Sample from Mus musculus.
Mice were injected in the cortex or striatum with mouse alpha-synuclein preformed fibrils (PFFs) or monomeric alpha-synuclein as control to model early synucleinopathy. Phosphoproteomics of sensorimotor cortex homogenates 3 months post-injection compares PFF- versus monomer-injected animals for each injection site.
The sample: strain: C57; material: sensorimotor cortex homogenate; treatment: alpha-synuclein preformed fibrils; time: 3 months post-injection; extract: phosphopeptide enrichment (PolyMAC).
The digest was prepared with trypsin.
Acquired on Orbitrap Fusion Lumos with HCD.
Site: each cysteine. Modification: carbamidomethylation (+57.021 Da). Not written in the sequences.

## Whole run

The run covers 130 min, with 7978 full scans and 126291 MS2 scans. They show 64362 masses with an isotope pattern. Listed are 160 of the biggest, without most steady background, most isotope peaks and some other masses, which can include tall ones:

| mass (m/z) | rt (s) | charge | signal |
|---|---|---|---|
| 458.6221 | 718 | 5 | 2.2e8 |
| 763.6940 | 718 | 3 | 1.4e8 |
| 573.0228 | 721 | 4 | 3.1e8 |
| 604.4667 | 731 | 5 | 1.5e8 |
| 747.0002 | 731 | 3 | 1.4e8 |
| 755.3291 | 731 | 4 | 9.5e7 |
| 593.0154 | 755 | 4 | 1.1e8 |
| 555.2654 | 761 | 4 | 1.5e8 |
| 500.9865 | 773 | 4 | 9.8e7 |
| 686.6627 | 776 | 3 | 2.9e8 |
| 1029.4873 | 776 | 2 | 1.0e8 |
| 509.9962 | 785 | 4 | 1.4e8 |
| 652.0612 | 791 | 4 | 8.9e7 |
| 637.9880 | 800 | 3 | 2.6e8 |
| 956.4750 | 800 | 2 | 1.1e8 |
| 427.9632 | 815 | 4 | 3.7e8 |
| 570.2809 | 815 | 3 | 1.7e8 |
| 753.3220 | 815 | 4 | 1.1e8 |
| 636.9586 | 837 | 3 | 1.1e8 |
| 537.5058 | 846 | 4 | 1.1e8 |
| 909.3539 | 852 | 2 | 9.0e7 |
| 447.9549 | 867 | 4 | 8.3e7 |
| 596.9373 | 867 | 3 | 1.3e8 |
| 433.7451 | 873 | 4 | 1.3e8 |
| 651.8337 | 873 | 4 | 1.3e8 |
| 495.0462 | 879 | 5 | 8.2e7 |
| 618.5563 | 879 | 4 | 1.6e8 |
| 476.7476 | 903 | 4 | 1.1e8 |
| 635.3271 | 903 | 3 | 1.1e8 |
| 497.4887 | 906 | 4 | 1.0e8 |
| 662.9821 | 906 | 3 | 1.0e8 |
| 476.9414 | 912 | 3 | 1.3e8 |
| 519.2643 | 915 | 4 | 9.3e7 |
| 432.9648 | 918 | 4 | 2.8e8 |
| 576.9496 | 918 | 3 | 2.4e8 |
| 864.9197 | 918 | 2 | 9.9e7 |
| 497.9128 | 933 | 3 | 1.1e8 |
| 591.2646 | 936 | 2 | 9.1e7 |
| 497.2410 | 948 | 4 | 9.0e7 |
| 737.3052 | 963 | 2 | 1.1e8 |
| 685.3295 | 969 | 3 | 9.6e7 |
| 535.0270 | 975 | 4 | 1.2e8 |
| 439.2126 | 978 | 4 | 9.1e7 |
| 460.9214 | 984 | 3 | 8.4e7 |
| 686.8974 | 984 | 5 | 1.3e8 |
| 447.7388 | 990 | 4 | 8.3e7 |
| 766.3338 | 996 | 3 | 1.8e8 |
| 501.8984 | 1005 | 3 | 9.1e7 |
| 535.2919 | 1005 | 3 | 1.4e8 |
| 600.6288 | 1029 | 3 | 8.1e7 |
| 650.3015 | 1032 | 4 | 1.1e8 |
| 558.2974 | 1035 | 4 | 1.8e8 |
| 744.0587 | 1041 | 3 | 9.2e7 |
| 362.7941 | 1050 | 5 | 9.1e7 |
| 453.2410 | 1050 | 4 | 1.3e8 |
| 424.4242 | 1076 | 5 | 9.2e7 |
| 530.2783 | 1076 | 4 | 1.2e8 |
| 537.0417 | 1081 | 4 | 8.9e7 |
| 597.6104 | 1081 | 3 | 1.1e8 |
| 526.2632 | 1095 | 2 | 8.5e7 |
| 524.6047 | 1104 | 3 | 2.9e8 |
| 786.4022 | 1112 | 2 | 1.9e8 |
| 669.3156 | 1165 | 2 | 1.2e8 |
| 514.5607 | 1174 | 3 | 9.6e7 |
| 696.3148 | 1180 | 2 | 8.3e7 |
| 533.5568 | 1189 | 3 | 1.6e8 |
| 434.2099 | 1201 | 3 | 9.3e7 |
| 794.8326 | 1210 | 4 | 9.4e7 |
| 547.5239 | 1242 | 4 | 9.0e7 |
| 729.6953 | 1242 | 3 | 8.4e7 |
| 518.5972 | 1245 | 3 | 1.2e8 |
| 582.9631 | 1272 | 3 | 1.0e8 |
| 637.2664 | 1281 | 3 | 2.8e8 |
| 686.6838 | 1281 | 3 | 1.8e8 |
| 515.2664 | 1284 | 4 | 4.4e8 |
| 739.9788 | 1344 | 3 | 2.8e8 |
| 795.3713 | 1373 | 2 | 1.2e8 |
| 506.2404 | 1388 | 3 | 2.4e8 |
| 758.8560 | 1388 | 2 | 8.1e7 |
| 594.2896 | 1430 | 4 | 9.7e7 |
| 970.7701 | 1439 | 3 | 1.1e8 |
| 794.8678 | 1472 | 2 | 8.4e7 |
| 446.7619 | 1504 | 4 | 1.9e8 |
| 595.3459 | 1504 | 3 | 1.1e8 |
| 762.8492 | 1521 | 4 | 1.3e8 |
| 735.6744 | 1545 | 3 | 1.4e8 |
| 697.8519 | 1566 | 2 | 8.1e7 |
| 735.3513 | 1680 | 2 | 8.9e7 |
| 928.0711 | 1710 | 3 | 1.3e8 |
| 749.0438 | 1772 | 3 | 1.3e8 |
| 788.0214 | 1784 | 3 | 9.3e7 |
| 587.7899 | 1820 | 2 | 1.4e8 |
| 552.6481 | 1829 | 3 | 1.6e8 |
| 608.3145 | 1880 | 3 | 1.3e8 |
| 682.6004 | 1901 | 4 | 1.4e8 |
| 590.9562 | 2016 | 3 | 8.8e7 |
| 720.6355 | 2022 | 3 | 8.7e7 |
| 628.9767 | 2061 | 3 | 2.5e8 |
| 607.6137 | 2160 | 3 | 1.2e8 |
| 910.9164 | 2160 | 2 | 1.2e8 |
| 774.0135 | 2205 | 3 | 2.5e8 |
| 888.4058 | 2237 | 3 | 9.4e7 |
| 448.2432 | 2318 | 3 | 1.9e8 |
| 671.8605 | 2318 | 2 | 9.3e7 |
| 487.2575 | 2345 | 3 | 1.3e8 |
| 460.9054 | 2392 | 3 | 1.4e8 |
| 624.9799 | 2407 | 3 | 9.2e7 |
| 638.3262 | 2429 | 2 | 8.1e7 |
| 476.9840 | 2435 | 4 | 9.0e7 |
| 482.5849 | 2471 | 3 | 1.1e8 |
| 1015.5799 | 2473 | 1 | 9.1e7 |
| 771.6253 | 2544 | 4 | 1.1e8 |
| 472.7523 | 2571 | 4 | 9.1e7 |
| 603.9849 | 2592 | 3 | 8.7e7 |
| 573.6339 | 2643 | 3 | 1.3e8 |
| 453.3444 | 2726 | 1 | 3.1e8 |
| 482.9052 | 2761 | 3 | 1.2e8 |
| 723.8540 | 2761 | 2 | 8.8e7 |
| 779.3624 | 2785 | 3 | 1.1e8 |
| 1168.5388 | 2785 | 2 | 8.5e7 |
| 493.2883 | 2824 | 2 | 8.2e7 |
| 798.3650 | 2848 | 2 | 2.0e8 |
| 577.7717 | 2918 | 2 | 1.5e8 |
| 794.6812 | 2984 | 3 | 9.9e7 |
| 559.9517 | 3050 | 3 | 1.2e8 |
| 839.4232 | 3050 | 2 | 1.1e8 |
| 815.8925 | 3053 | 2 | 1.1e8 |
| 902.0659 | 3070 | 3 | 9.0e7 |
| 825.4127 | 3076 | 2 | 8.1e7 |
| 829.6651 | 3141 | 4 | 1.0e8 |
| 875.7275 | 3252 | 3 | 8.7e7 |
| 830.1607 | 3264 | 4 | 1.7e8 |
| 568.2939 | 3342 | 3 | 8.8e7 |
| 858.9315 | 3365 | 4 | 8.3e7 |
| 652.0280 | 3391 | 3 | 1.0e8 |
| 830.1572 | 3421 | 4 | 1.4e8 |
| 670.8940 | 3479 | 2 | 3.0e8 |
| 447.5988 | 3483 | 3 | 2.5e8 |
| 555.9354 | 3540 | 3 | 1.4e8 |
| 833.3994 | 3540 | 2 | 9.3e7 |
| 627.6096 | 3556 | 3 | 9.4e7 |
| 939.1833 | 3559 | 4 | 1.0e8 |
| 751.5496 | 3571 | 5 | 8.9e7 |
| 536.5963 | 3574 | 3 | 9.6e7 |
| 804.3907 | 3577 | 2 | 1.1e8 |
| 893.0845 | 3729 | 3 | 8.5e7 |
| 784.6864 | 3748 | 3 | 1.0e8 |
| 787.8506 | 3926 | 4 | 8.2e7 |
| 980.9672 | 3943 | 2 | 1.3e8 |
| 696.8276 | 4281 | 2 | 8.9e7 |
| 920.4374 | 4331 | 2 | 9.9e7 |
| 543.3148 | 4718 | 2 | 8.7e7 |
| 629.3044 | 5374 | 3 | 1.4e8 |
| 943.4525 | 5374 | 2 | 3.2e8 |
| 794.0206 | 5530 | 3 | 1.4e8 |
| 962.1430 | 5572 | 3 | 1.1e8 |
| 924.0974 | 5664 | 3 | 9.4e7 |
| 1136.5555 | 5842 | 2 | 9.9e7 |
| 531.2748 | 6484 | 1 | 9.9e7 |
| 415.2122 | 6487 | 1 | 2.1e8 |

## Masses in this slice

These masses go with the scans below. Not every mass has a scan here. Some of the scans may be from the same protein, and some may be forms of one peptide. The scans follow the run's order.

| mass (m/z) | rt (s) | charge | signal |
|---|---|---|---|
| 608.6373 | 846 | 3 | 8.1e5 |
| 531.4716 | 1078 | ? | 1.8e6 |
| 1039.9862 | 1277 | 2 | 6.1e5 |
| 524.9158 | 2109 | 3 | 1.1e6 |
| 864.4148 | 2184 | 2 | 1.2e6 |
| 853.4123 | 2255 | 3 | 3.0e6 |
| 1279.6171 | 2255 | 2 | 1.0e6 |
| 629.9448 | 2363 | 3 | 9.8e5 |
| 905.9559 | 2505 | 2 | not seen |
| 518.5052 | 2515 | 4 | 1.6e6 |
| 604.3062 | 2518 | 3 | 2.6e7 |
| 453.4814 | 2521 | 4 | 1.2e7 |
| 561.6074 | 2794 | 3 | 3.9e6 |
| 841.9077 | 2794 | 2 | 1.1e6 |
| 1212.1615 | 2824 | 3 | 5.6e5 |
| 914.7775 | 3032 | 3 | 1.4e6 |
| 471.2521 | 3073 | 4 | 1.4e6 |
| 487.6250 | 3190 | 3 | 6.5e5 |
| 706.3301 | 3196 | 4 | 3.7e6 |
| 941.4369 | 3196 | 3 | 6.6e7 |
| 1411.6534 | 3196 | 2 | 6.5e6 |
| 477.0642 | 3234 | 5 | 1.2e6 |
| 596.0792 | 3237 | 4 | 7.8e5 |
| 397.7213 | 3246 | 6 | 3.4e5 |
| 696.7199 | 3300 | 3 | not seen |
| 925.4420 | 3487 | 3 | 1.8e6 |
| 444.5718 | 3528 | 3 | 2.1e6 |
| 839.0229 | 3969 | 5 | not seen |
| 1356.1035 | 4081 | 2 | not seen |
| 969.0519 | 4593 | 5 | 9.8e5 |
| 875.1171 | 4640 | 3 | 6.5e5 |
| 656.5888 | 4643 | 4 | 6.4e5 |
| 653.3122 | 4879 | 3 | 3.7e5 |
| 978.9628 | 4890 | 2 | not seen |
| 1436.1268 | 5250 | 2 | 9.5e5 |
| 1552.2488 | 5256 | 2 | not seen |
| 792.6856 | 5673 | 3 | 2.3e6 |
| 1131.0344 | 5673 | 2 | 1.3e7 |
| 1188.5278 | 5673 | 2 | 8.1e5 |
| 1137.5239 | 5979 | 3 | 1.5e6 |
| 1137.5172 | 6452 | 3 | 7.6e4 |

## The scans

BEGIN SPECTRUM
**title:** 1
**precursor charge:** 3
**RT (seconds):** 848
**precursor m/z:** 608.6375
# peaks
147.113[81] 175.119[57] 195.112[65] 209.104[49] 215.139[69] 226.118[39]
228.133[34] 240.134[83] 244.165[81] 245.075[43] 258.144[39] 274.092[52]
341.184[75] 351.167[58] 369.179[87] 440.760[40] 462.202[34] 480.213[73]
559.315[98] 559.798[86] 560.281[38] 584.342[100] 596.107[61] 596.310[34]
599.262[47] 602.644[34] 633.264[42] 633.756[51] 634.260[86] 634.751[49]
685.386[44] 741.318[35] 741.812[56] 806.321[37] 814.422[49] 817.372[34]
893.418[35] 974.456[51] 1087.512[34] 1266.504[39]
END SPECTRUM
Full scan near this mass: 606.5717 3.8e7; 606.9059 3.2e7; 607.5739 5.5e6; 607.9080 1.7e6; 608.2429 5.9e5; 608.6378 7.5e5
What each peak is:
147.113 y1
244.165 y2
584.342 y5
685.386 y6
814.422 y7
974.456 y8
209.104 b2
369.179 b7 2+
602.644 p-H2O 3+
341.184 int(PDK)
Possible sequences:
1) HALKN(+0.98)GDICETPDKPK (confidence 95%)

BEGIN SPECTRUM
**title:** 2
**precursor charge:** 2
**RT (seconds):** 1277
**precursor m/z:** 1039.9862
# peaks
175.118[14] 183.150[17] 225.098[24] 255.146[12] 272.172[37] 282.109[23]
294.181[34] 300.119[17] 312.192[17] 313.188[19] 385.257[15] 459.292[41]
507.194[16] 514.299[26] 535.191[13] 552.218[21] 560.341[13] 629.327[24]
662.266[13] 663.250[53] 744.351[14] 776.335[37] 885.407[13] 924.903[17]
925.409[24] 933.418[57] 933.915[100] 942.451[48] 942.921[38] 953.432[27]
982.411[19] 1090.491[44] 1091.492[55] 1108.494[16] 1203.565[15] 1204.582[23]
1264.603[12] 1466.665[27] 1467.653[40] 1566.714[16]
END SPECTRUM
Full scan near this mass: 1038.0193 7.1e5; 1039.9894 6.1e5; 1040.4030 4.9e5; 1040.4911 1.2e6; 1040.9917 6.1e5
What each peak is:
459.292 y4
560.341 y5
1264.603 y12
1466.665 y14
300.119 b3
282.109 b3-H2O
Possible sequences:
1) DSPITVSDSSESNEATPSKK (confidence 90%)

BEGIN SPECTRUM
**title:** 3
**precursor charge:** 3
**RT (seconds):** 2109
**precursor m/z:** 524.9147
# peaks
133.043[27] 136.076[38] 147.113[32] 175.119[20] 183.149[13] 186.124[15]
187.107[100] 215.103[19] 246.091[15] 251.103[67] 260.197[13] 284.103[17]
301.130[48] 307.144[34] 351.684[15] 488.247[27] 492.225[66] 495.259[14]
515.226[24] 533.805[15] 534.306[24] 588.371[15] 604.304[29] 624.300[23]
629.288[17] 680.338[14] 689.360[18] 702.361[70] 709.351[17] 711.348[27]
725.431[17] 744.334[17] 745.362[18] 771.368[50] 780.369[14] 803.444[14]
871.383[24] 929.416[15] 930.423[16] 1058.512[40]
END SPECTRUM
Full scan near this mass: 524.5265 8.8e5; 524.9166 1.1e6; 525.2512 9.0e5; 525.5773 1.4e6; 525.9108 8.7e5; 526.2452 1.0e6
What each peak is:
147.113 y1
307.144 y2
492.225 y4
702.361 y6
351.684 y6 2+
1058.512 y9
215.103 b2
515.226 b4
711.348 b6
871.383 b7
187.107 a2
301.130 int(YH)
133.043 C(cam) immonium
136.076 Y immonium
Possible sequences:
1) DVYHPVCPLGQCK (confidence 99%)
Probable second peptide in the scan: IM(+15.99)RPDDANVAGNVHGGTILK (4+, m/z 524.28): y2 260.197, y6 588.371, y7 725.431, b6 744.334, b8 929.416

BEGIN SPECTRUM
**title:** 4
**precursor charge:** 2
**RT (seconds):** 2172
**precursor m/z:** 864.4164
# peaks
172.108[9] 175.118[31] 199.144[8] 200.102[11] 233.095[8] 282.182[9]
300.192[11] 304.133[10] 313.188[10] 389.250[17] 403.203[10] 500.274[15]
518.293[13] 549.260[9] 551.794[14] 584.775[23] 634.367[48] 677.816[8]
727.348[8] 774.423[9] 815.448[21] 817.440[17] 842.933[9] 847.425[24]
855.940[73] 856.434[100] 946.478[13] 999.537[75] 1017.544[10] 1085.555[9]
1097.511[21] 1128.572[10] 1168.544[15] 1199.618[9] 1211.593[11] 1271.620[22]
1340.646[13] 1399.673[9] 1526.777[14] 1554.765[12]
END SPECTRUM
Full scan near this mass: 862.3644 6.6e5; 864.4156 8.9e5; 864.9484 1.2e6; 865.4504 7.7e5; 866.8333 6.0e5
What each peak is:
175.118 y1
634.367 y6
1097.511 y11
549.260 y11 2+
199.144 b2
300.192 b3
774.423 y8-H3PO4
999.537 y11-H3PO4
500.274 y11-H3PO4 2+
1128.572 y12-H3PO4
1199.618 y13-H3PO4
282.182 b3-H2O
200.102 int(GAA)
233.095 int(TM)
304.133 int(TMA)
403.203 int(VTMA)
Possible sequences:
1) VVTMAEPGAAS(+79.97)PPPPAR (confidence 99%)

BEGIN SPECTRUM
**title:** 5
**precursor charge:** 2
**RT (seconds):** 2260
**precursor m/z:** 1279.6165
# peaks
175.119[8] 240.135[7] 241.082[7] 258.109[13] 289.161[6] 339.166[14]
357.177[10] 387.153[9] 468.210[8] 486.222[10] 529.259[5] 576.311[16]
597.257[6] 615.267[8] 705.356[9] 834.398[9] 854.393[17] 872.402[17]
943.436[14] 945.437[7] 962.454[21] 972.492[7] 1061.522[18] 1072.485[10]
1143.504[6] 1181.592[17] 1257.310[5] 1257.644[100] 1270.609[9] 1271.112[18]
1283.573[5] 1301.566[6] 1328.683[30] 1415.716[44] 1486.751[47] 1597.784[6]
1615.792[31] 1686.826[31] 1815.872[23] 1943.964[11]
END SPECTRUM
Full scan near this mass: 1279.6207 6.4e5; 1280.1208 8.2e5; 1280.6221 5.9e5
What each peak is:
175.119 y1
289.161 y2
576.311 y5
705.356 y6
834.398 y7
962.454 y8
1061.522 y9
1257.644 y11
1328.683 y12
1415.716 y13
1486.751 y14
1615.792 y15
1686.826 y16
1815.872 y17
1943.964 y18
972.492 y18 2+
357.177 b3
486.222 b4
615.267 b5
872.402 b7
943.436 b8
1072.485 b9
1143.504 b10
945.437 y8-NH3
1597.784 y15-H2O
339.166 b3-H2O
468.210 b4-H2O
597.257 b5-H2O
854.393 b7-H2O
1283.573 b12-H2O
1270.609 p-H2O 2+
1271.112 p-NH3 2+
258.109 int(QE)
387.153 int(QEE)
Possible sequences:
1) EVQEEKEAEASAPVVQEESSINR (confidence 98%)

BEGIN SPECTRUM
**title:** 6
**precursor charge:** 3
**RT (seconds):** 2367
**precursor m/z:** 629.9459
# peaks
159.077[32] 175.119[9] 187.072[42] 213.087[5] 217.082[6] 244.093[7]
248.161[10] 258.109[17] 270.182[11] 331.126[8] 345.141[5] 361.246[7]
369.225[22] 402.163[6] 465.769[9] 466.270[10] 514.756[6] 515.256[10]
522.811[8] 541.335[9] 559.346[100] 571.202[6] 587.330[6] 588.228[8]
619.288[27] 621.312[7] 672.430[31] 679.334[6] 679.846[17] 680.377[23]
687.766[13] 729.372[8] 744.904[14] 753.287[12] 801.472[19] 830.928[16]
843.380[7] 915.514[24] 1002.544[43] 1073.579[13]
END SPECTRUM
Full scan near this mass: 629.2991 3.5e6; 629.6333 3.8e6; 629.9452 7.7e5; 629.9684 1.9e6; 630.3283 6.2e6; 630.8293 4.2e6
What each peak is:
175.119 y1
619.288 y5
843.380 y7
687.766 y12 2+
753.287 y13 2+
270.182 b3
Possible sequences:
1) GVIIMGEDDDSHPSEMR (confidence 90%)
Probable second peptide in the scan: DAASNEIPTLTK (2+, m/z 630.33): b2 187.072, y2 248.161, b3 258.109, b4 345.141, y3 361.246, y5 559.346, b6 588.228, y6 672.430, y7 801.472, y8 915.514, y9 1002.544, y10 1073.579

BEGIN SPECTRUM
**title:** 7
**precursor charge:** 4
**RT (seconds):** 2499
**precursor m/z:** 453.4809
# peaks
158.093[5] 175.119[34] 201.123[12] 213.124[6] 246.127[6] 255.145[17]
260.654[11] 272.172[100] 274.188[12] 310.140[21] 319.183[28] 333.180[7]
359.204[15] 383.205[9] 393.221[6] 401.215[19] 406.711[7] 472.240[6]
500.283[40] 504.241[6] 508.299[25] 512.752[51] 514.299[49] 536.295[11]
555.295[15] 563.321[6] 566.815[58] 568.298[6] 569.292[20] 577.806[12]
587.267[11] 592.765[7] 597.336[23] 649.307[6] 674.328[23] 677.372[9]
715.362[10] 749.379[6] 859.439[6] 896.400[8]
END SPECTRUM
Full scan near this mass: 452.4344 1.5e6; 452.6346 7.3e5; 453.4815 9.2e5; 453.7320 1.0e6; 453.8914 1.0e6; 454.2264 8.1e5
What each peak is:
175.119 y1
272.172 y2
401.215 y3
514.299 y4
674.328 y5
472.240 b4
587.267 b5
715.362 b6
406.711 b7 2+
512.752 b9 2+
569.292 b10 2+
649.307 b11 2+
158.093 y1-NH3
255.145 y2-NH3
383.205 y3-H2O
504.241 b9-NH3 2+
310.140 int(PPD)
Possible sequences:
1) KLDDDKPPDICLEPR (confidence 99%)

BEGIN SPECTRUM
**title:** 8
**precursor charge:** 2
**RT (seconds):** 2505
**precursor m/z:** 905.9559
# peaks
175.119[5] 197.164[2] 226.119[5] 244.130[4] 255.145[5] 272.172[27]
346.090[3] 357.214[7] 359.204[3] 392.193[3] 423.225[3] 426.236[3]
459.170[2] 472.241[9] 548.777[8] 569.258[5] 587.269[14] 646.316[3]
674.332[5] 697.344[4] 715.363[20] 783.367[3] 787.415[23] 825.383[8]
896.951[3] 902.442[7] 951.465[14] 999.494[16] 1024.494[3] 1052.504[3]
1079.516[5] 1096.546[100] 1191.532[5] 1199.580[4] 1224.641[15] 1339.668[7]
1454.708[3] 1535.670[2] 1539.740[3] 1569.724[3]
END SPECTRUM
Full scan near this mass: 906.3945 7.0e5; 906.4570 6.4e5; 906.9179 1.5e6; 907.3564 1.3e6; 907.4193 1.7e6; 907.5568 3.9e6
Same neutral mass as scan 7, at another charge and at about the same time. The peaks in common include scan 7's b4, b5, b6, y1, y2 and y5.
What each peak is:
175.119 y1
272.172 y2
674.332 y5
787.415 y6
902.442 y7
999.494 y8
1096.546 y9
548.777 y9 2+
1224.641 y10
1339.668 y11
1454.708 y12
1569.724 y13
357.214 b3
472.241 b4
587.269 b5
715.363 b6
1024.494 b9
1539.740 b13
255.145 y2-NH3
1079.516 y9-NH3
569.258 b5-H2O
896.951 p-H2O 2+
244.130 int(DK)
346.090 int(DDD)
423.225 int(PPDI)
459.170 int(LDDD)
Possible sequences:
1) KLDDDKPPDICLEPR (confidence 99%)

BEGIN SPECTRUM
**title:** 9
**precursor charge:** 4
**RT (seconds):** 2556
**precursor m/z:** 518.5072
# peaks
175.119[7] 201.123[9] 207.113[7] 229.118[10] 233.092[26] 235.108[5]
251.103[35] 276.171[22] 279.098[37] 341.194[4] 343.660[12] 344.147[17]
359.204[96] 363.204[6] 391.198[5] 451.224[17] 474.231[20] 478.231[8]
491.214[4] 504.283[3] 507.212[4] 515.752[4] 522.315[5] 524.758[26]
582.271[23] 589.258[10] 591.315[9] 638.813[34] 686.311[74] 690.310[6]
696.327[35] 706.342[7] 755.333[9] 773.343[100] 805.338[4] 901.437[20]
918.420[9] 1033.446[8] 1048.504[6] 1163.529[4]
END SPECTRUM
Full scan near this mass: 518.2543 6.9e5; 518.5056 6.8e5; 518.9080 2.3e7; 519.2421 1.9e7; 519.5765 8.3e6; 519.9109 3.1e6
What each peak is: nothing assigned
Possible sequences: not identified

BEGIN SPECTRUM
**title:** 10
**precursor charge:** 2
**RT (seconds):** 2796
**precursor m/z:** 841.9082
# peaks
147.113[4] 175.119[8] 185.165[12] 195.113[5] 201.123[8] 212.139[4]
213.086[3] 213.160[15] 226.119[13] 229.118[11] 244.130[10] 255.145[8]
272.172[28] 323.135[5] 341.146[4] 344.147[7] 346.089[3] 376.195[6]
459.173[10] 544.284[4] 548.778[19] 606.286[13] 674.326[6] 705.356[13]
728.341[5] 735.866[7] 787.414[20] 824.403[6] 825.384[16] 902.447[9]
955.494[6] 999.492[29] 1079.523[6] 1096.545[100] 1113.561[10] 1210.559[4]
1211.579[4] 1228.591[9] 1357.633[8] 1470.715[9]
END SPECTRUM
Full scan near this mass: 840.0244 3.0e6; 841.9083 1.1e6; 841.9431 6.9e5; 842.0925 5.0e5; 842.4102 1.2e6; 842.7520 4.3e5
Relative to scan 7, this peptide measures about 128.09 Da lighter. The peaks in common include that scan's y1, y2 and y5. Moved by the same mass: scan 7's b4 to 344.147 (b3 here), b5 to 459.173 (b4 here).
What each peak is:
175.119 y1
272.172 y2
674.326 y5
787.414 y6
902.447 y7
999.492 y8
1096.545 y9
548.778 y9 2+
229.118 b2
344.147 b3
459.173 b4
255.145 y2-NH3
1079.523 y9-NH3
201.123 a2
195.113 int(PP)
213.086 int(PD)
244.130 int(DK)
346.089 int(DDD)
Possible sequences:
1) LDDDKPPDICLEPR (confidence 99%)

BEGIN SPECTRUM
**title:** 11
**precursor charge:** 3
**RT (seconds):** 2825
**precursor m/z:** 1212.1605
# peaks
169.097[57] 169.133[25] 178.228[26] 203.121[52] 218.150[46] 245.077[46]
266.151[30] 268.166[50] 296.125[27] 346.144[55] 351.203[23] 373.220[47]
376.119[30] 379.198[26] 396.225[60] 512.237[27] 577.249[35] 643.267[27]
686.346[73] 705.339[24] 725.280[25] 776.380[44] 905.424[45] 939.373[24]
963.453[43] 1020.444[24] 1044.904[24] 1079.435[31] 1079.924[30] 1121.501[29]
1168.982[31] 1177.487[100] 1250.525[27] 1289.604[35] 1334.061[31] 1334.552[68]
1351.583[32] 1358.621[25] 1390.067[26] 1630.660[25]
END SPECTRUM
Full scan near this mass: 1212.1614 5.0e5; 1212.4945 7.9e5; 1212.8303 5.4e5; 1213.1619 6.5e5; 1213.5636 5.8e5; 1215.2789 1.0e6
What each peak is:
218.150 y2
577.249 y5
705.339 y6
776.380 y7
905.424 y8
1020.444 y9
1121.501 y10
1250.525 y11
1351.583 y12
1044.904 y18 2+
346.144 b3
643.267 b6
1334.552 y12-NH3
1079.435 y19-H3PO4 2+
1177.487 y21-H3PO4 2+
1334.061 y24-H3PO4 2+
203.121 a2
169.097 int(PA)
245.077 int(DE)
268.166 int(PAV)
376.119 int(MDE)
396.225 int(PAVQ)
Possible sequences:
1) VMDEPAVQPSEPVS(+79.97)PSCDYDTETDEAKEDDAK (confidence 85%)
2) other (confidence 15%)

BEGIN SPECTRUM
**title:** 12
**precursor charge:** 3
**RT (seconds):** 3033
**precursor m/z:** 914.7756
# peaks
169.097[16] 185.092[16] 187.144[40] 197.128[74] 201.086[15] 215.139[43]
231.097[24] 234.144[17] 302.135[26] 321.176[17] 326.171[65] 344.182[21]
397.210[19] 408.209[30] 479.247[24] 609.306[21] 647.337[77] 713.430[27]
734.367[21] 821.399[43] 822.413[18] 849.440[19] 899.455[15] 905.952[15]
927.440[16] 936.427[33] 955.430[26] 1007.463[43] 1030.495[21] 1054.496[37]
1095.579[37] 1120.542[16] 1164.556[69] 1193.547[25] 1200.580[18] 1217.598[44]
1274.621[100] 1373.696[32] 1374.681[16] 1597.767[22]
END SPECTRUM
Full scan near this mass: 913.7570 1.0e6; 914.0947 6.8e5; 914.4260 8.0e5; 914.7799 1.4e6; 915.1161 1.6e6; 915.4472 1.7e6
What each peak is:
234.144 y2
321.176 y3
408.209 y4
479.247 y5
647.337 y7
734.367 y8
821.399 y9
936.427 y10
1007.463 y11
1120.542 y12
1217.598 y13
609.306 y13 2+
1274.621 y14
1373.696 y15
1597.767 y17
899.455 y19 2+
1164.556 y24 2+
215.139 b2
344.182 b3
1200.580 y13-NH3
197.128 b2-H2O
326.171 b3-H2O
397.210 b4-H2O
187.144 a2
169.097 int(AP)
185.092 int(PS)
201.086 int(EA)
231.097 int(TE)
302.135 int(TEA)
Possible sequences:
1) LTEAPSCSVSISHVGPIADSSPAASSSK (confidence 90%)

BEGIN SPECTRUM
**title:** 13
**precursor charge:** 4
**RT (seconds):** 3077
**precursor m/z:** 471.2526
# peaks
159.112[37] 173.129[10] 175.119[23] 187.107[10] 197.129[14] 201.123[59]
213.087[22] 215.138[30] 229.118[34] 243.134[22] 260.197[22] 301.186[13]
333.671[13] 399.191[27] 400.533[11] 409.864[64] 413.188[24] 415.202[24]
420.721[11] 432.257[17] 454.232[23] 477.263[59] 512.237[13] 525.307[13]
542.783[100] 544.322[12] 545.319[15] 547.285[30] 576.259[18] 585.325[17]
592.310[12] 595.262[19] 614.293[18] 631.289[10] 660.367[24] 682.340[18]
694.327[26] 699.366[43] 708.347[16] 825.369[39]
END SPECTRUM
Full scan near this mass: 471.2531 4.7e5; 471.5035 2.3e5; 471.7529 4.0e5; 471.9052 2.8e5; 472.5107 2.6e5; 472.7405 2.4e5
What each peak is:
260.197 y2
420.721 y7 2+
477.263 y8 2+
542.783 y9 2+
229.118 b2
585.325 b5
699.366 b6
682.340 b6-NH3
201.123 a2
Possible sequences:
1) DLKLDNVMLDRDGHIK (confidence 90%)

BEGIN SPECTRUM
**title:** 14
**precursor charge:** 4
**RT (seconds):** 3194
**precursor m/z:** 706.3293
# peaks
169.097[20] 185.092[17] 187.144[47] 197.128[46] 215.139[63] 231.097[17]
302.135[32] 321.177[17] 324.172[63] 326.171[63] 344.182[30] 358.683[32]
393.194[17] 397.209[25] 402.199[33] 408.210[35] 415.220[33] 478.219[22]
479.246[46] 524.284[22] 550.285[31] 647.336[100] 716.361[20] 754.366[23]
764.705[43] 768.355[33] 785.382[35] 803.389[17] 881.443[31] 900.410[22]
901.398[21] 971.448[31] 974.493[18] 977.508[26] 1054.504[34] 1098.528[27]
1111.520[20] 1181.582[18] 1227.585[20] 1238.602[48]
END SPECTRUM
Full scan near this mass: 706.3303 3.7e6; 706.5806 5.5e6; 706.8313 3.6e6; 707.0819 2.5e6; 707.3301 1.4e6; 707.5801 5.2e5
Compared with scan 12, the neutral mass is about 79.98 Da heavier. Recurring here: scan 12's b2, b3, y3, y4, y5 and y7.
What each peak is:
321.177 y3
408.210 y4
479.246 y5
550.285 y6
647.336 y7
324.172 y7 2+
215.139 b2
344.182 b3
415.220 b4
716.361 y8-H3PO4
358.683 y8-H3PO4 2+
803.389 y9-H3PO4
402.199 y9-H3PO4 2+
197.128 b2-H2O
326.171 b3-H2O
397.209 b4-H2O
754.366 b15-H2O 2+
187.144 a2
169.097 int(AP)
185.092 int(PS)
231.097 int(TE)
302.135 int(TEA)
Possible sequences:
1) LTEAPSCSVSISHVGPIADSS(+79.97)PAASSSK (confidence 90%)

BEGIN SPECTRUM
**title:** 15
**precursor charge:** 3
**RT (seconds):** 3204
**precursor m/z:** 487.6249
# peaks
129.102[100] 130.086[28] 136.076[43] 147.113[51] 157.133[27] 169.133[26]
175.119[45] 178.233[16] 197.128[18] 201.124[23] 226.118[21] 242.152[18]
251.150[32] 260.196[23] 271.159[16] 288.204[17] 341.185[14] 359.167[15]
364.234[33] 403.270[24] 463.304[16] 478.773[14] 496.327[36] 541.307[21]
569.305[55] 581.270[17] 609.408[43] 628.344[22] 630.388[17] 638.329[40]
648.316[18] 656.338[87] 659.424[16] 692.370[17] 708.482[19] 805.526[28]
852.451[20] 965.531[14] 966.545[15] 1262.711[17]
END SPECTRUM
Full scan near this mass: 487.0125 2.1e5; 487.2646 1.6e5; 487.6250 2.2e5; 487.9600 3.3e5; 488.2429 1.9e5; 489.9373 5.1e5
What each peak is:
147.113 y1
496.327 y4
609.408 y5
708.482 y6
805.526 y7
403.270 y7 2+
359.167 b3
569.305 b5
656.338 b6
852.451 b8
965.531 b9
129.102 y1-H2O
130.086 y1-NH3
638.329 b6-H2O
541.307 a5
628.344 a6
169.133 int(PV-CO)
197.128 int(PV)
201.124 int(LS)
251.150 int(LH)
364.234 int(LHL)
463.304 int(VLHL)
659.424 int(PVLHLV)
Possible sequences:
1) DSRPLSPVLHLVK (confidence 99%)

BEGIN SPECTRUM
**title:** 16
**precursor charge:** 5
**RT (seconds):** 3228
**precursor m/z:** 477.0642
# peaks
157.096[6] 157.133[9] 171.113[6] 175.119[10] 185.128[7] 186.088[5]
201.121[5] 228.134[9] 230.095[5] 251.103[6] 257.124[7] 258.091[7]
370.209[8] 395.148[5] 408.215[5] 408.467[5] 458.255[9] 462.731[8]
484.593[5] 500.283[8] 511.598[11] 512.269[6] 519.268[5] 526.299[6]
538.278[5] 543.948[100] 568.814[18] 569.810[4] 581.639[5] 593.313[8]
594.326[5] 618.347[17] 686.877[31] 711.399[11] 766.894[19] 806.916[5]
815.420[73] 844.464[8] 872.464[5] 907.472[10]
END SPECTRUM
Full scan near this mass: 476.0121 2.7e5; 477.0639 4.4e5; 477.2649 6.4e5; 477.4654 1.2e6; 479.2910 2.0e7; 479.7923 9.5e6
What each peak is:
175.119 y1
593.313 y5
500.283 y8 2+
568.814 y9 2+
618.347 y10 2+
686.877 y11 2+
458.255 y11 3+
766.894 y12 2+
511.598 y12 3+
815.420 y13 2+
543.948 y13 3+
581.639 y14 3+
907.472 y15 2+
157.096 b2
806.916 y13-NH3 2+
157.133 int(AL-CO)
171.113 int(LG)
185.128 int(AL)
186.088 int(GGA)
228.134 int(LGG)
230.095 int(PC-CO)
258.091 int(PC)
395.148 int(PCH)
Possible sequences:
1) GVLGGALAIPCHVHHLRPPHSR (confidence 99%)

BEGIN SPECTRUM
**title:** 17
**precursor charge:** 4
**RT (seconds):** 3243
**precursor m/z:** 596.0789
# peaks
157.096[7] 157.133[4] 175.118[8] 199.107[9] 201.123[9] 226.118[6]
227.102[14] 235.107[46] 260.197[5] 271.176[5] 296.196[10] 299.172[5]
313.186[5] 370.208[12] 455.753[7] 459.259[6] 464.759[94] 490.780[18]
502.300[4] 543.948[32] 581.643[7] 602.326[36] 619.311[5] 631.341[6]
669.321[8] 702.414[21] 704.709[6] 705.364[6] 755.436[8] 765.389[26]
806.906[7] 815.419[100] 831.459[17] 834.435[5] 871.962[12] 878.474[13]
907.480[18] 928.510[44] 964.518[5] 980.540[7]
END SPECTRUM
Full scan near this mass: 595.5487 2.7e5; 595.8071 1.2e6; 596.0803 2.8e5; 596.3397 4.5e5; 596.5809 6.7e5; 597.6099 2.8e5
The same neutral mass as scan 16, at another charge and at about the same time. Recurring here: that scan's b2, y1, y13 2+, y13 3+, y14 3+ and y15 2+.
What each peak is:
175.118 y1
815.419 y13 2+
543.948 y13 3+
871.962 y14 2+
581.643 y14 3+
907.480 y15 2+
704.709 y19 3+
157.096 b2
806.906 y13-NH3 2+
299.172 int(LGGA)
313.186 int(GALA)
Possible sequences:
1) GVLGGALAIPCHVHHLRPPHSR (confidence 90%)

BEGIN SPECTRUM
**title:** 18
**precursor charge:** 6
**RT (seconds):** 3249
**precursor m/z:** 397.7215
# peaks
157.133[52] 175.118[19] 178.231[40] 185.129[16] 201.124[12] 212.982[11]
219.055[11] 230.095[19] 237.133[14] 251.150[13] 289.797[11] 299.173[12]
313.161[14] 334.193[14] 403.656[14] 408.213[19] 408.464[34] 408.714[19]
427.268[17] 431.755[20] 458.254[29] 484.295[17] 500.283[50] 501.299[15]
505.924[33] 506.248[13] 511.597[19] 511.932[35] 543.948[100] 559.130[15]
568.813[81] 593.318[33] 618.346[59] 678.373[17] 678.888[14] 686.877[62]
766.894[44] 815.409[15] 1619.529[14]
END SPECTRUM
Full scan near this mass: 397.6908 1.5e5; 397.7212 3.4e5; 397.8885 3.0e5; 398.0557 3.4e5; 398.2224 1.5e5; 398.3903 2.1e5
Same neutral mass as scan 16, at another charge and at about the same time. The peaks in common include scan 16's y9 2+, y10 2+, y11 2+, y11 3+, y12 2+, y12 3+, y13 2+ and y13 3+.
What each peak is:
175.118 y1
593.318 y5
431.755 y7 2+
500.283 y8 2+
568.813 y9 2+
618.346 y10 2+
686.877 y11 2+
458.254 y11 3+
766.894 y12 2+
511.597 y12 3+
815.409 y13 2+
543.948 y13 3+
678.373 y11-NH3 2+
157.133 int(AL-CO)
185.129 int(AL)
237.133 int(HV)
251.150 int(HL)
299.173 int(LGGA)
511.932 y12 3+ iso1
Possible sequences:
1) GVLGGALAIPCHVHHLRPPHSR (confidence 90%)

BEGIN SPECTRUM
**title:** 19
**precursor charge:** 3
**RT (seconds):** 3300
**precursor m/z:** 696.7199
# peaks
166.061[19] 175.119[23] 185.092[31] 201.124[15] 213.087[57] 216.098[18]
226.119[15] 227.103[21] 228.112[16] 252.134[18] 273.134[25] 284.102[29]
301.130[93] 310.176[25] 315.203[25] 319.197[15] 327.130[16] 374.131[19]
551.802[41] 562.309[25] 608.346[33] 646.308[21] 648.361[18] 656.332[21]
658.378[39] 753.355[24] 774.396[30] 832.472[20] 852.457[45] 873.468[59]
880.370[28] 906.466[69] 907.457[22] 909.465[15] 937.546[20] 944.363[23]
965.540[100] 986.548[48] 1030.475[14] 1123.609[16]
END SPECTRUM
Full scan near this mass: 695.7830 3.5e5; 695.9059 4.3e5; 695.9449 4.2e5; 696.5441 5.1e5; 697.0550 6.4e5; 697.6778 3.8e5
Compared with scan 15, this peptide measures about 627.28 Da heavier. Shared peaks include scan 15's b6, b8 and b9. Shifted by that mass: that scan's y1 to 774.396 (y7 here), y4 to 1123.609 (y10 here).
What each peak is:
315.203 y3
646.308 y6
774.396 y7
873.468 y8
986.548 y9
1123.609 y10
562.309 y10 2+
658.378 y18 3+
656.332 b6
852.457 b8
965.540 b9
551.802 b10 2+
608.346 b11 2+
201.124 y2-NH3
937.546 a9
Possible sequences:
1) DSRPLSPVLHLVKDESPAK (confidence 90%)

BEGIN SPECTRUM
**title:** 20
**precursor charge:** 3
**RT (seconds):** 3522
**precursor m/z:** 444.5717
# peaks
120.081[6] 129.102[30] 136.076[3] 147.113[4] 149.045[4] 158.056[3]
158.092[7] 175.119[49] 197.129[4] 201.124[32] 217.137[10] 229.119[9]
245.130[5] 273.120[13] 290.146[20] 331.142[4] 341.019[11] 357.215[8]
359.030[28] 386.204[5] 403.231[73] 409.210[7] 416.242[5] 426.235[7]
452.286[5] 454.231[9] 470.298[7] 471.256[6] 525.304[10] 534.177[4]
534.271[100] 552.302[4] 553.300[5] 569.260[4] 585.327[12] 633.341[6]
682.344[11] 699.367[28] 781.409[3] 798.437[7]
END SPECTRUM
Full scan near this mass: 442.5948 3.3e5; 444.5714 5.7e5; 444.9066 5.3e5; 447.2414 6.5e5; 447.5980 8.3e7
Compared with scan 13, the neutral mass is about 550.29 Da lighter. Recurring here: scan 13's b2, b5 and b6.
What each peak is:
175.119 y1
290.146 y2
403.231 y3
534.271 y4
633.341 y5
552.302 y9 2+
229.119 b2
357.215 b3
470.298 b4
585.327 b5
699.367 b6
798.437 b7
158.092 y1-NH3
273.120 y2-NH3
386.204 y3-NH3
452.286 b4-H2O
682.344 b6-NH3
781.409 b7-NH3
201.124 a2
217.137 int(ML-CO)
245.130 int(ML)
471.256 int(KLDN)
Possible sequences:
1) DLKLDNVMLDR (confidence 99%)

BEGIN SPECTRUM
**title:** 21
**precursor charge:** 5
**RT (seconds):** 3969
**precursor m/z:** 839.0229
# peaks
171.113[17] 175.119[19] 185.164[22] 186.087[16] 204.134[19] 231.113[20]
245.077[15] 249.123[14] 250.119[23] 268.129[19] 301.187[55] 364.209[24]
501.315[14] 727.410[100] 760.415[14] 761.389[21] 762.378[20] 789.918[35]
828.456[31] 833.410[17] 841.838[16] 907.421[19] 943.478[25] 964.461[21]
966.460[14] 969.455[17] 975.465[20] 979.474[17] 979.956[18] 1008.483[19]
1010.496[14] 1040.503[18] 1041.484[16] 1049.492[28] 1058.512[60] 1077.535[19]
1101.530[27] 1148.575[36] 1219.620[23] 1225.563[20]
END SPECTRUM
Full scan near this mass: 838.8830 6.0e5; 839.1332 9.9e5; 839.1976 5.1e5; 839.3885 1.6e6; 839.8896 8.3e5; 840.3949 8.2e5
What each peak is: nothing assigned
Possible sequences: no reliable match

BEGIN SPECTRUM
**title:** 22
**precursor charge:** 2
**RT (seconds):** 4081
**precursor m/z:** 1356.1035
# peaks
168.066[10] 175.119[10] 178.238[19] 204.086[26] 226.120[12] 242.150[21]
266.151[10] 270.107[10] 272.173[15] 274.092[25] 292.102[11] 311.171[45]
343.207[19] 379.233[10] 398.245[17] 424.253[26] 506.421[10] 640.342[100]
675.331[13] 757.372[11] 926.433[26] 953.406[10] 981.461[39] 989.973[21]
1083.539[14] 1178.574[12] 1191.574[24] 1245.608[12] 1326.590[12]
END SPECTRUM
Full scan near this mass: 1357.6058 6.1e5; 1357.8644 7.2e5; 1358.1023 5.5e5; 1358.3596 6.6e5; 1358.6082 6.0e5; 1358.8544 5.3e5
What each peak is:
175.119 y1
272.173 y2
343.207 y3
640.342 y6
981.461 y9
242.150 b3
Possible sequences:
1) GAIYSIPISEDGGGGSST(+79.97)PEDPAEAPR isolated at M+1 (confidence 30%)
2) GAIYSIPISEDGGGGS(+79.97)STPEDPAEAPR isolated at M+1 (confidence 10%)
3) GAIYSIPISEDGGGGSS(+79.97)TPEDPAEAPR isolated at M+1 (confidence 10%)
4) other (confidence 50%)

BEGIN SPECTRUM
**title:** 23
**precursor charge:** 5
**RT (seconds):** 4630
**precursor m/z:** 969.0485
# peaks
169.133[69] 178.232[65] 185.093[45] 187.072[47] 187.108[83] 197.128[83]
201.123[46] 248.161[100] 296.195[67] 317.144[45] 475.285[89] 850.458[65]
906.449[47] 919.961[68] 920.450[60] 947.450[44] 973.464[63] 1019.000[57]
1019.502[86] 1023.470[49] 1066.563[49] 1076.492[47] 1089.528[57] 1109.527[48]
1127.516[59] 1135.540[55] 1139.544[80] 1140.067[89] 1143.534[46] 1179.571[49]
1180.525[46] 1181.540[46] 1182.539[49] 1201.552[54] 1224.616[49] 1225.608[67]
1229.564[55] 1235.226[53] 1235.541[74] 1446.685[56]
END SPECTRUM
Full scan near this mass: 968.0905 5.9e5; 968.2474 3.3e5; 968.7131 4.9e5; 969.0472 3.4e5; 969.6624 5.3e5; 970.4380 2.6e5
What each peak is: nothing assigned
Possible sequences: no peptide assigned

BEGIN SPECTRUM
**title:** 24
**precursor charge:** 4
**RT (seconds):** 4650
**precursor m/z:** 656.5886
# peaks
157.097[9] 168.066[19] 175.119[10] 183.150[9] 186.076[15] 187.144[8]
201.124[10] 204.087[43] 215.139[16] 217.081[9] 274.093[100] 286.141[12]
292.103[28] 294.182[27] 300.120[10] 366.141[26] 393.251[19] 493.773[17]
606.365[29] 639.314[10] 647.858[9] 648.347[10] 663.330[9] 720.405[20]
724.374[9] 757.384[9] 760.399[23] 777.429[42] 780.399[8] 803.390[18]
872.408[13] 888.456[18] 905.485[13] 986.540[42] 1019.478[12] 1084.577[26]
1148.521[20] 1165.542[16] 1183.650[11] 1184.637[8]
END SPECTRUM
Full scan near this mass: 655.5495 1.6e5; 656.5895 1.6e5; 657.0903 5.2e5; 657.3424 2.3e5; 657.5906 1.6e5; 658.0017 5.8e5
What each peak is:
294.182 y2
393.251 y3
606.365 y6
720.405 y7
777.429 y8
905.485 y10
157.097 b2
286.141 b3
757.384 b7
872.408 b8
1019.478 b9
1148.521 b10
803.390 b14 2+
760.399 y8-NH3
888.456 y10-NH3
Possible sequences:
1) VGELKDDDFEKISELGAGNGGVVFK (confidence 99%)

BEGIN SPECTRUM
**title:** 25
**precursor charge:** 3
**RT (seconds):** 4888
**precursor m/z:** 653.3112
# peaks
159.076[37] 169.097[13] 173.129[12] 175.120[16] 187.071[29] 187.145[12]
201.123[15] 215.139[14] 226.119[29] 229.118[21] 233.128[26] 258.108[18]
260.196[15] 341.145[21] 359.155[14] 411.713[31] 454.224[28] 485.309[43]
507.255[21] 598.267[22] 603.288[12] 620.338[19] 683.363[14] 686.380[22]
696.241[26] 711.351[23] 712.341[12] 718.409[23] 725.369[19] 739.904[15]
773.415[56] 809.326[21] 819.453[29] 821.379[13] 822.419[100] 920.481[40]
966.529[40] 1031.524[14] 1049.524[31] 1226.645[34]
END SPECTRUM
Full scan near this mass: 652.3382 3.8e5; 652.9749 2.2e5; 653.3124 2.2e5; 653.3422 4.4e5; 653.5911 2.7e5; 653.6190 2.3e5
What each peak is:
260.196 y2
485.309 y4
686.380 y6
773.415 y7
920.481 y8
1049.524 y9
696.241 b6
809.326 b7
598.267 b6-H3PO4
711.351 b7-H3PO4
Possible sequences:
1) CS(+79.97)PTVALVEFSSNPQLK isolated at M+1 (confidence 75%)
2) CSPT(+79.97)VALVEFSSNPQLK isolated at M+1 (confidence 20%)

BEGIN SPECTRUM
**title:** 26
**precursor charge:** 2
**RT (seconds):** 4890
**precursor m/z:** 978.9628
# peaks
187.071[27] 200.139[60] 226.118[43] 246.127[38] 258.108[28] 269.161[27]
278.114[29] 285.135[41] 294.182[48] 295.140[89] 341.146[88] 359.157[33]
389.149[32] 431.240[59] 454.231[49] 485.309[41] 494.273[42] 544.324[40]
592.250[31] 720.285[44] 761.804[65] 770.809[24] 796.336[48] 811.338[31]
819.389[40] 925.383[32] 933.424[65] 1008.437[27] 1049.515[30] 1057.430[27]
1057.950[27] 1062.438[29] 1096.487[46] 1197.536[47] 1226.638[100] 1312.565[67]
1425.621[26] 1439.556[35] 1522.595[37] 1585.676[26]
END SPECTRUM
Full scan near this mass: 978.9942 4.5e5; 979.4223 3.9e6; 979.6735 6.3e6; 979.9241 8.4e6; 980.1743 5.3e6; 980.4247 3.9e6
What each peak is:
485.309 y4
1049.515 y9
Possible sequences:
1) CSPT(+79.97)VALVEFSSNPQLK (confidence 35%)
2) CS(+79.97)PTVALVEFSSNPQLK (confidence 20%)
3) other (confidence 45%)

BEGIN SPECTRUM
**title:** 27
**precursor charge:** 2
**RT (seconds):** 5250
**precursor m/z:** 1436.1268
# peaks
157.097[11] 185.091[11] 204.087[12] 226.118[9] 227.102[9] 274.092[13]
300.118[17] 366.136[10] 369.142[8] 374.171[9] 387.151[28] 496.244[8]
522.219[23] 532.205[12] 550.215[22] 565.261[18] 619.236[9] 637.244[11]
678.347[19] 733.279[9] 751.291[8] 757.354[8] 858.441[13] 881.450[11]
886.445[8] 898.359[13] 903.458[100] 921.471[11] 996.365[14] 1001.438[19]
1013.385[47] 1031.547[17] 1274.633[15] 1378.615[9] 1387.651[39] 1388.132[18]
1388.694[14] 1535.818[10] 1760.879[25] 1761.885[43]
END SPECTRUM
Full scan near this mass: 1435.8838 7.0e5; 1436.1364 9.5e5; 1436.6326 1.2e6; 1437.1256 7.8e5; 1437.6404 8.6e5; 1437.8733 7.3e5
What each peak is:
496.244 y4
1001.438 y8
185.091 b2
387.151 b4
550.215 b5
637.244 b6
751.291 b7
898.359 b8
1013.385 b9
565.261 y5-H3PO4
678.347 y6-H3PO4
903.458 y8-H3PO4
1031.547 y9-H3PO4
1274.633 y11-H3PO4
1760.879 y15-H3PO4
369.142 b4-H2O
532.205 b5-H2O
619.236 b6-H2O
733.279 b7-H2O
996.365 b9-NH3
157.097 a2
522.219 a5
226.118 int(PQ)
227.102 int(PE)
300.118 int(PSD)
374.171 int(PEF)
1761.885 y15-H3PO4 iso1
Possible sequences:
1) SPSDYSNFDPEFLNEKPQLS(+79.97)FSDK (confidence 90%)
2) SPSDYSNFDPEFLNEKPQLSFS(+79.97)DK (confidence 5%)

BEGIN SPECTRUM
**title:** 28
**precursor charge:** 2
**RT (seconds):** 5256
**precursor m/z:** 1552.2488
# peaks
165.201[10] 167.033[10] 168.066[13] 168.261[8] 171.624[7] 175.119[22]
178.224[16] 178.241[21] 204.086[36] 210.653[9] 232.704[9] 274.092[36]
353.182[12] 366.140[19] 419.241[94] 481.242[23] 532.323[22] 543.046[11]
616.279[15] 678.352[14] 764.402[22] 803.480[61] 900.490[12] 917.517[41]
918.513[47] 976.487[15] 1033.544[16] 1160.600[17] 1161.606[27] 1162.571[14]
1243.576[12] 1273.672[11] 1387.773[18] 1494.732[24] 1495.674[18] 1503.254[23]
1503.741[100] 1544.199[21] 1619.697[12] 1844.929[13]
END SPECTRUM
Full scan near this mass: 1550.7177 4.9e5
What each peak is:
175.119 y1
419.241 y3
532.323 y4
803.480 y7
918.513 y8
1033.544 y9
1161.606 y10
1387.773 y12
1844.929 y16
353.182 b4
481.242 b5
900.490 y8-H2O
764.402 b8-H3PO4
1503.254 p-H3PO4 2+
Possible sequences:
1) PGPTQT(+79.97)LSPNGENNNDIIQDN(+0.98)GTIIPFR (confidence 40%)
2) PGPTQT(+79.97)LSPN(+0.98)GENNNDIIQDNGTIIPFR (confidence 15%)
3) PGPTQTLS(+79.97)PNGENNNDIIQDNGTIIPFR isolated at M+1 (confidence 10%)
4) PGPTQT(+79.97)LSPNGEN(+0.98)NNDIIQDNGTIIPFR (confidence 5%)
5) other (confidence 30%)

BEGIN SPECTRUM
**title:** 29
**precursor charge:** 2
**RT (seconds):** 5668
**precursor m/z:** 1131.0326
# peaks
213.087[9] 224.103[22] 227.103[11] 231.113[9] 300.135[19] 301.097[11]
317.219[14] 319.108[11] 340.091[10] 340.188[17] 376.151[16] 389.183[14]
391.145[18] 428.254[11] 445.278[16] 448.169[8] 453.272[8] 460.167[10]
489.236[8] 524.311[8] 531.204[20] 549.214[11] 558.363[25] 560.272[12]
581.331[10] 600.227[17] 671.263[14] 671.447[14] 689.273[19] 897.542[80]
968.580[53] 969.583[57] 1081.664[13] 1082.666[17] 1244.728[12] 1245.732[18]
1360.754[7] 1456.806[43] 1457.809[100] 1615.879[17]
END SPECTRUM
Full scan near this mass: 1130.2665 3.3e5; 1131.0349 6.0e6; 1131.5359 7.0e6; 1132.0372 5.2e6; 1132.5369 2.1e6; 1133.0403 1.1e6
What each peak is:
317.219 y3
445.278 y4
558.363 y5
671.447 y6
897.542 y8
968.580 y9
1081.664 y10
1244.728 y11
1456.806 y13
340.091 b3
428.254 y4-NH3
389.183 b4-H3PO4
549.214 b5-H3PO4
301.097 int(CGT-H2O)
319.108 int(CGT)
340.188 int(PEI)
376.151 int(PDY)
453.272 int(PEIL)
489.236 int(PDYI)
560.272 int(PDYIA)
581.331 int(PEILQ)
969.583 y9 iso1
1082.666 y10 iso1
Possible sequences:
1) AS(+79.97)TFCGTPDYIAPEILQGLK (confidence 50%)
2) AST(+79.97)FCGTPDYIAPEILQGLK (confidence 40%)
3) ASTFCGT(+79.97)PDYIAPEILQGLK (confidence 10%)

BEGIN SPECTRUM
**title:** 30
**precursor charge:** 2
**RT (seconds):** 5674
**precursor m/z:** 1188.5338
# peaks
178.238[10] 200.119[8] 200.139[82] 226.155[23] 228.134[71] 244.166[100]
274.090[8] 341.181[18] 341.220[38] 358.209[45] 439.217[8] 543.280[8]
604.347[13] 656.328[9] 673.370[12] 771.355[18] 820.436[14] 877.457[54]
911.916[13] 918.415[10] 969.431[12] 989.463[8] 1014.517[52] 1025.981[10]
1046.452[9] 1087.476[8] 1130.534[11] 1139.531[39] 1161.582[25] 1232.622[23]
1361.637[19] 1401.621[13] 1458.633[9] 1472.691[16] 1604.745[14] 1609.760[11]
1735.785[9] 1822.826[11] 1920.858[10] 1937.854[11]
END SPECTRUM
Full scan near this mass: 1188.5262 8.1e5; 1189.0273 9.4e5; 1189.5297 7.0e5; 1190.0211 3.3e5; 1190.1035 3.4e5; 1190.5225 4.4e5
What each peak is:
244.166 y2
358.209 y3
604.347 y5
771.355 y6
918.415 y7
228.134 b2
341.220 b3
543.280 b5
1046.452 b9
1401.621 b12
1458.633 b13
226.155 y2-H2O
341.181 y3-NH3
673.370 y6-H3PO4
820.436 y7-H3PO4
877.457 y8-H3PO4
1014.517 y9-H3PO4
1161.582 y10-H3PO4
1232.622 y11-H3PO4
1604.745 y14-H3PO4
1735.785 y15-H3PO4
1822.826 y16-H3PO4
911.916 y16-H3PO4 2+
1937.854 y17-H3PO4
969.431 y17-H3PO4 2+
1025.981 y18-H3PO4 2+
439.217 b4-NH3
1920.858 b17-H3PO4
200.139 a2
1139.531 p-H3PO4 2+
Possible sequences:
1) NLIDSMDQEAFHGFS(+79.97)FVNPK (confidence 90%)

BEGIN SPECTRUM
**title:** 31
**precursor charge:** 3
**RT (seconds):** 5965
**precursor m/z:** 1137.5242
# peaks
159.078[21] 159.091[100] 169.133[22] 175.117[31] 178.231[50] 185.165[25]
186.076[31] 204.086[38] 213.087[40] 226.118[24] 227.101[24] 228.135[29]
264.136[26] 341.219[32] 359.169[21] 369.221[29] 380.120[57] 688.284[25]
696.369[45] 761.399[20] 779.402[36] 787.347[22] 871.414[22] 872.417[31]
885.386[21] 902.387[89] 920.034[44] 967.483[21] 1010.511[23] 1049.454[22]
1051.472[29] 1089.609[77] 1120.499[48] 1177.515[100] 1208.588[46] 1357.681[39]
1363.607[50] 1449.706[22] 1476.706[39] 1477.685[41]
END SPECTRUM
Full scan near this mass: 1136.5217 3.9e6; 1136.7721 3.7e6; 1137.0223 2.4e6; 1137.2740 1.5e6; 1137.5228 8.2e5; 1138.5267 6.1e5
What each peak is:
696.369 y7
359.169 b3
688.284 b6
902.387 b8
1049.454 b9
1120.499 b10
1177.515 b11
1363.607 b12
779.402 y8-H3PO4
1476.706 b27-H3PO4 2+
159.078 int(AS)
226.118 int(QP)
228.135 int(LN)
380.120 int(T(+79.97)PT)
159.091 W immonium
Possible sequences:
1) RSDAEEVDFAGWLCSTIGLNQPST(+79.97)PTHAASI (confidence 70%)
2) RSDAEEVDFAGWLCSTIGLNQPS(+79.97)TPTHAASI (confidence 10%)
3) other (confidence 20%)

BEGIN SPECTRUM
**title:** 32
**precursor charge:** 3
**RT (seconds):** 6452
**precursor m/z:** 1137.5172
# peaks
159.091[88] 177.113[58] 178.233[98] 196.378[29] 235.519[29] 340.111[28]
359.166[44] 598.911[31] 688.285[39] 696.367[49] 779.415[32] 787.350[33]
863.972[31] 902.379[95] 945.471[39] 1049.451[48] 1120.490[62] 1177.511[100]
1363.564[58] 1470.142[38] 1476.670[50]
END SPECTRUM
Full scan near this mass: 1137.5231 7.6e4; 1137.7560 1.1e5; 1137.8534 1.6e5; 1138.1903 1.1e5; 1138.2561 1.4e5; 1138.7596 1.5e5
What each peak is:
696.367 y7
359.166 b3
688.285 b6
787.350 b7
902.379 b8
1049.451 b9
1120.490 b10
1177.511 b11
1363.564 b12
1476.670 b13
779.415 y8-H3PO4
159.091 W immonium
Possible sequences:
1) RSDAEEVDFAGWLCSTIGLNQPST(+79.97)PTHAASI (confidence 60%)
2) RSDAEEVDFAGWLCSTIGLNQPS(+79.97)TPTHAASI (confidence 15%)
3) RSDAEEVDFAGWLCS(+79.97)TIGLNQPSTPTHAASI (confidence 10%)
4) RSDAEEVDFAGWLCST(+79.97)IGLNQPSTPTHAASI (confidence 5%)

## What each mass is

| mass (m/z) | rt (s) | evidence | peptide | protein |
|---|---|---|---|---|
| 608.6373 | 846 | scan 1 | HALKN(+0.98)GDICETPDKPK | Smn1 |
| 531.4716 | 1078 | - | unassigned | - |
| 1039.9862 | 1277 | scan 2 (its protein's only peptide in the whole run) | DSPITVSDSSESNEATPSKK | Nwd2 (rests on one peptide) |
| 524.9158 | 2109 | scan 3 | DVYHPVCPLGQCK | Dgkh |
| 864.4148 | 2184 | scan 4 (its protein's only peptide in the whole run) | VVTMAEPGAAS(+79.97)PPPPAR | Tmem145 (rests on one peptide) |
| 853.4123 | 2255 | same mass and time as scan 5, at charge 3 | EVQEEKEAEASAPVVQEESSINR | Phf24 |
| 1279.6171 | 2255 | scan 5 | EVQEEKEAEASAPVVQEESSINR | Phf24 |
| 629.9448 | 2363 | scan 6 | GVIIMGEDDDSHPSEMR | Pithd1 |
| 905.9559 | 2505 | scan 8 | KLDDDKPPDICLEPR | Phf24 |
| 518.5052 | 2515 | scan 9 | unassigned | - |
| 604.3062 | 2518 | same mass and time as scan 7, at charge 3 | KLDDDKPPDICLEPR | Phf24 |
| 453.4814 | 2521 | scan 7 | KLDDDKPPDICLEPR | Phf24 |
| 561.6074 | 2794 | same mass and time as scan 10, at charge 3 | LDDDKPPDICLEPR | Phf24 |
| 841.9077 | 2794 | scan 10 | LDDDKPPDICLEPR | Phf24 |
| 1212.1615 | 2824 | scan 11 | VMDEPAVQPSEPVS(+79.97)PSCDYDTETDEAKEDDAK | Dgkh |
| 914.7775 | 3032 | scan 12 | LTEAPSCSVSISHVGPIADSSPAASSSK | Phf24 |
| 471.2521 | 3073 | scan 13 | DLKLDNVMLDRDGHIK | Prkcd |
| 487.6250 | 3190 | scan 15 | DSRPLSPVLHLVK | Sec24b |
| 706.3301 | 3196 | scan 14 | LTEAPSCSVSISHVGPIADSS(+79.97)PAASSSK | Phf24 |
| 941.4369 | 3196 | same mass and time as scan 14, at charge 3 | LTEAPSCSVSISHVGPIADSS(+79.97)PAASSSK | Phf24 |
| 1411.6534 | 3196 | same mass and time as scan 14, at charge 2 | LTEAPSCSVSISHVGPIADSS(+79.97)PAASSSK | Phf24 |
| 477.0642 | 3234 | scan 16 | GVLGGALAIPCHVHHLRPPHSR | Bcan |
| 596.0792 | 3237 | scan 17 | GVLGGALAIPCHVHHLRPPHSR | Bcan |
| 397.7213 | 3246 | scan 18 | GVLGGALAIPCHVHHLRPPHSR | Bcan |
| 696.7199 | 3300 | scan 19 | DSRPLSPVLHLVKDESPAK | Sec24b |
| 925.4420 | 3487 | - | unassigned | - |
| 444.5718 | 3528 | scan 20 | DLKLDNVMLDR | Prkcd |
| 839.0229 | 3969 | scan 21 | unassigned | - |
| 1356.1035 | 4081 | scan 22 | GAIYSIPISEDGGGGSST(+79.97)PEDPAEAPR isolated at M+1 (only a guess) | Bcan, if the peptide is right |
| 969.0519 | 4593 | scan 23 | unassigned | - |
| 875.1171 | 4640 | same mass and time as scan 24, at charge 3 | VGELKDDDFEKISELGAGNGGVVFK | Map2k1 |
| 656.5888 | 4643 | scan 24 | VGELKDDDFEKISELGAGNGGVVFK | Map2k1 |
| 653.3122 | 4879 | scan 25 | CS(+79.97)PTVALVEFSSNPQLK isolated at M+1 (site uncertain) | Limch1 |
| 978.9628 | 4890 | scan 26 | CSPT(+79.97)VALVEFSSNPQLK (only a guess) | Limch1, if the peptide is right |
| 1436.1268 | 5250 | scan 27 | SPSDYSNFDPEFLNEKPQLS(+79.97)FSDK (site uncertain) | Prkcd |
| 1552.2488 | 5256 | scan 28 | PGPTQT(+79.97)LSPNGENNNDIIQDN(+0.98)GTIIPFR (only a guess) | Mapre2, if the peptide is right |
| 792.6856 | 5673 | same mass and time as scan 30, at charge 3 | NLIDSMDQEAFHGFS(+79.97)FVNPK | Prkcd |
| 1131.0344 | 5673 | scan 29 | AS(+79.97)TFCGTPDYIAPEILQGLK (site uncertain) | Prkcd |
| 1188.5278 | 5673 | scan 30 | NLIDSMDQEAFHGFS(+79.97)FVNPK | Prkcd |
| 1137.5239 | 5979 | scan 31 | RSDAEEVDFAGWLCSTIGLNQPST(+79.97)PTHAASI (uncertain) | Map2k1, if the peptide is right |
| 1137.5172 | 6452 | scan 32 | RSDAEEVDFAGWLCSTIGLNQPST(+79.97)PTHAASI (site uncertain) | Map2k1 |

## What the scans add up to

- Scans 3 and 11: 2 peptides of Diacylglycerol kinase eta (Dgkh, D3YXJ0). These scans cover residues 289-301 and 635-666 of its 1211 residues.
- Scans 5, 7, 8, 10, 12 and 14: 4 peptides of PHD finger protein 24 (Phf24, Q80TL4). These scans cover residues 54-76, 110-124 and 328-355 of its 400 residues.
- Scans 13, 20, 27, 29 and 30: 5 peptides of Protein kinase C delta type (Prkcd, P28867). These scans cover residues 471-486, 503-522 and 624-667 of its 674 residues.
- Scans 15 and 19: 2 peptides of SEC24 homolog B, COPII coat complex component (Sec24b, Q80ZX0). These scans cover residues 1202-1220 of its 1251 residues.
- Scans 24 and 32: 2 peptides of Dual specificity mitogen-activated protein kinase kinase 1 (Map2k1, P31938). These scans cover residues 60-84 and 363-393 of its 393 residues. Scan 31 may belong here too.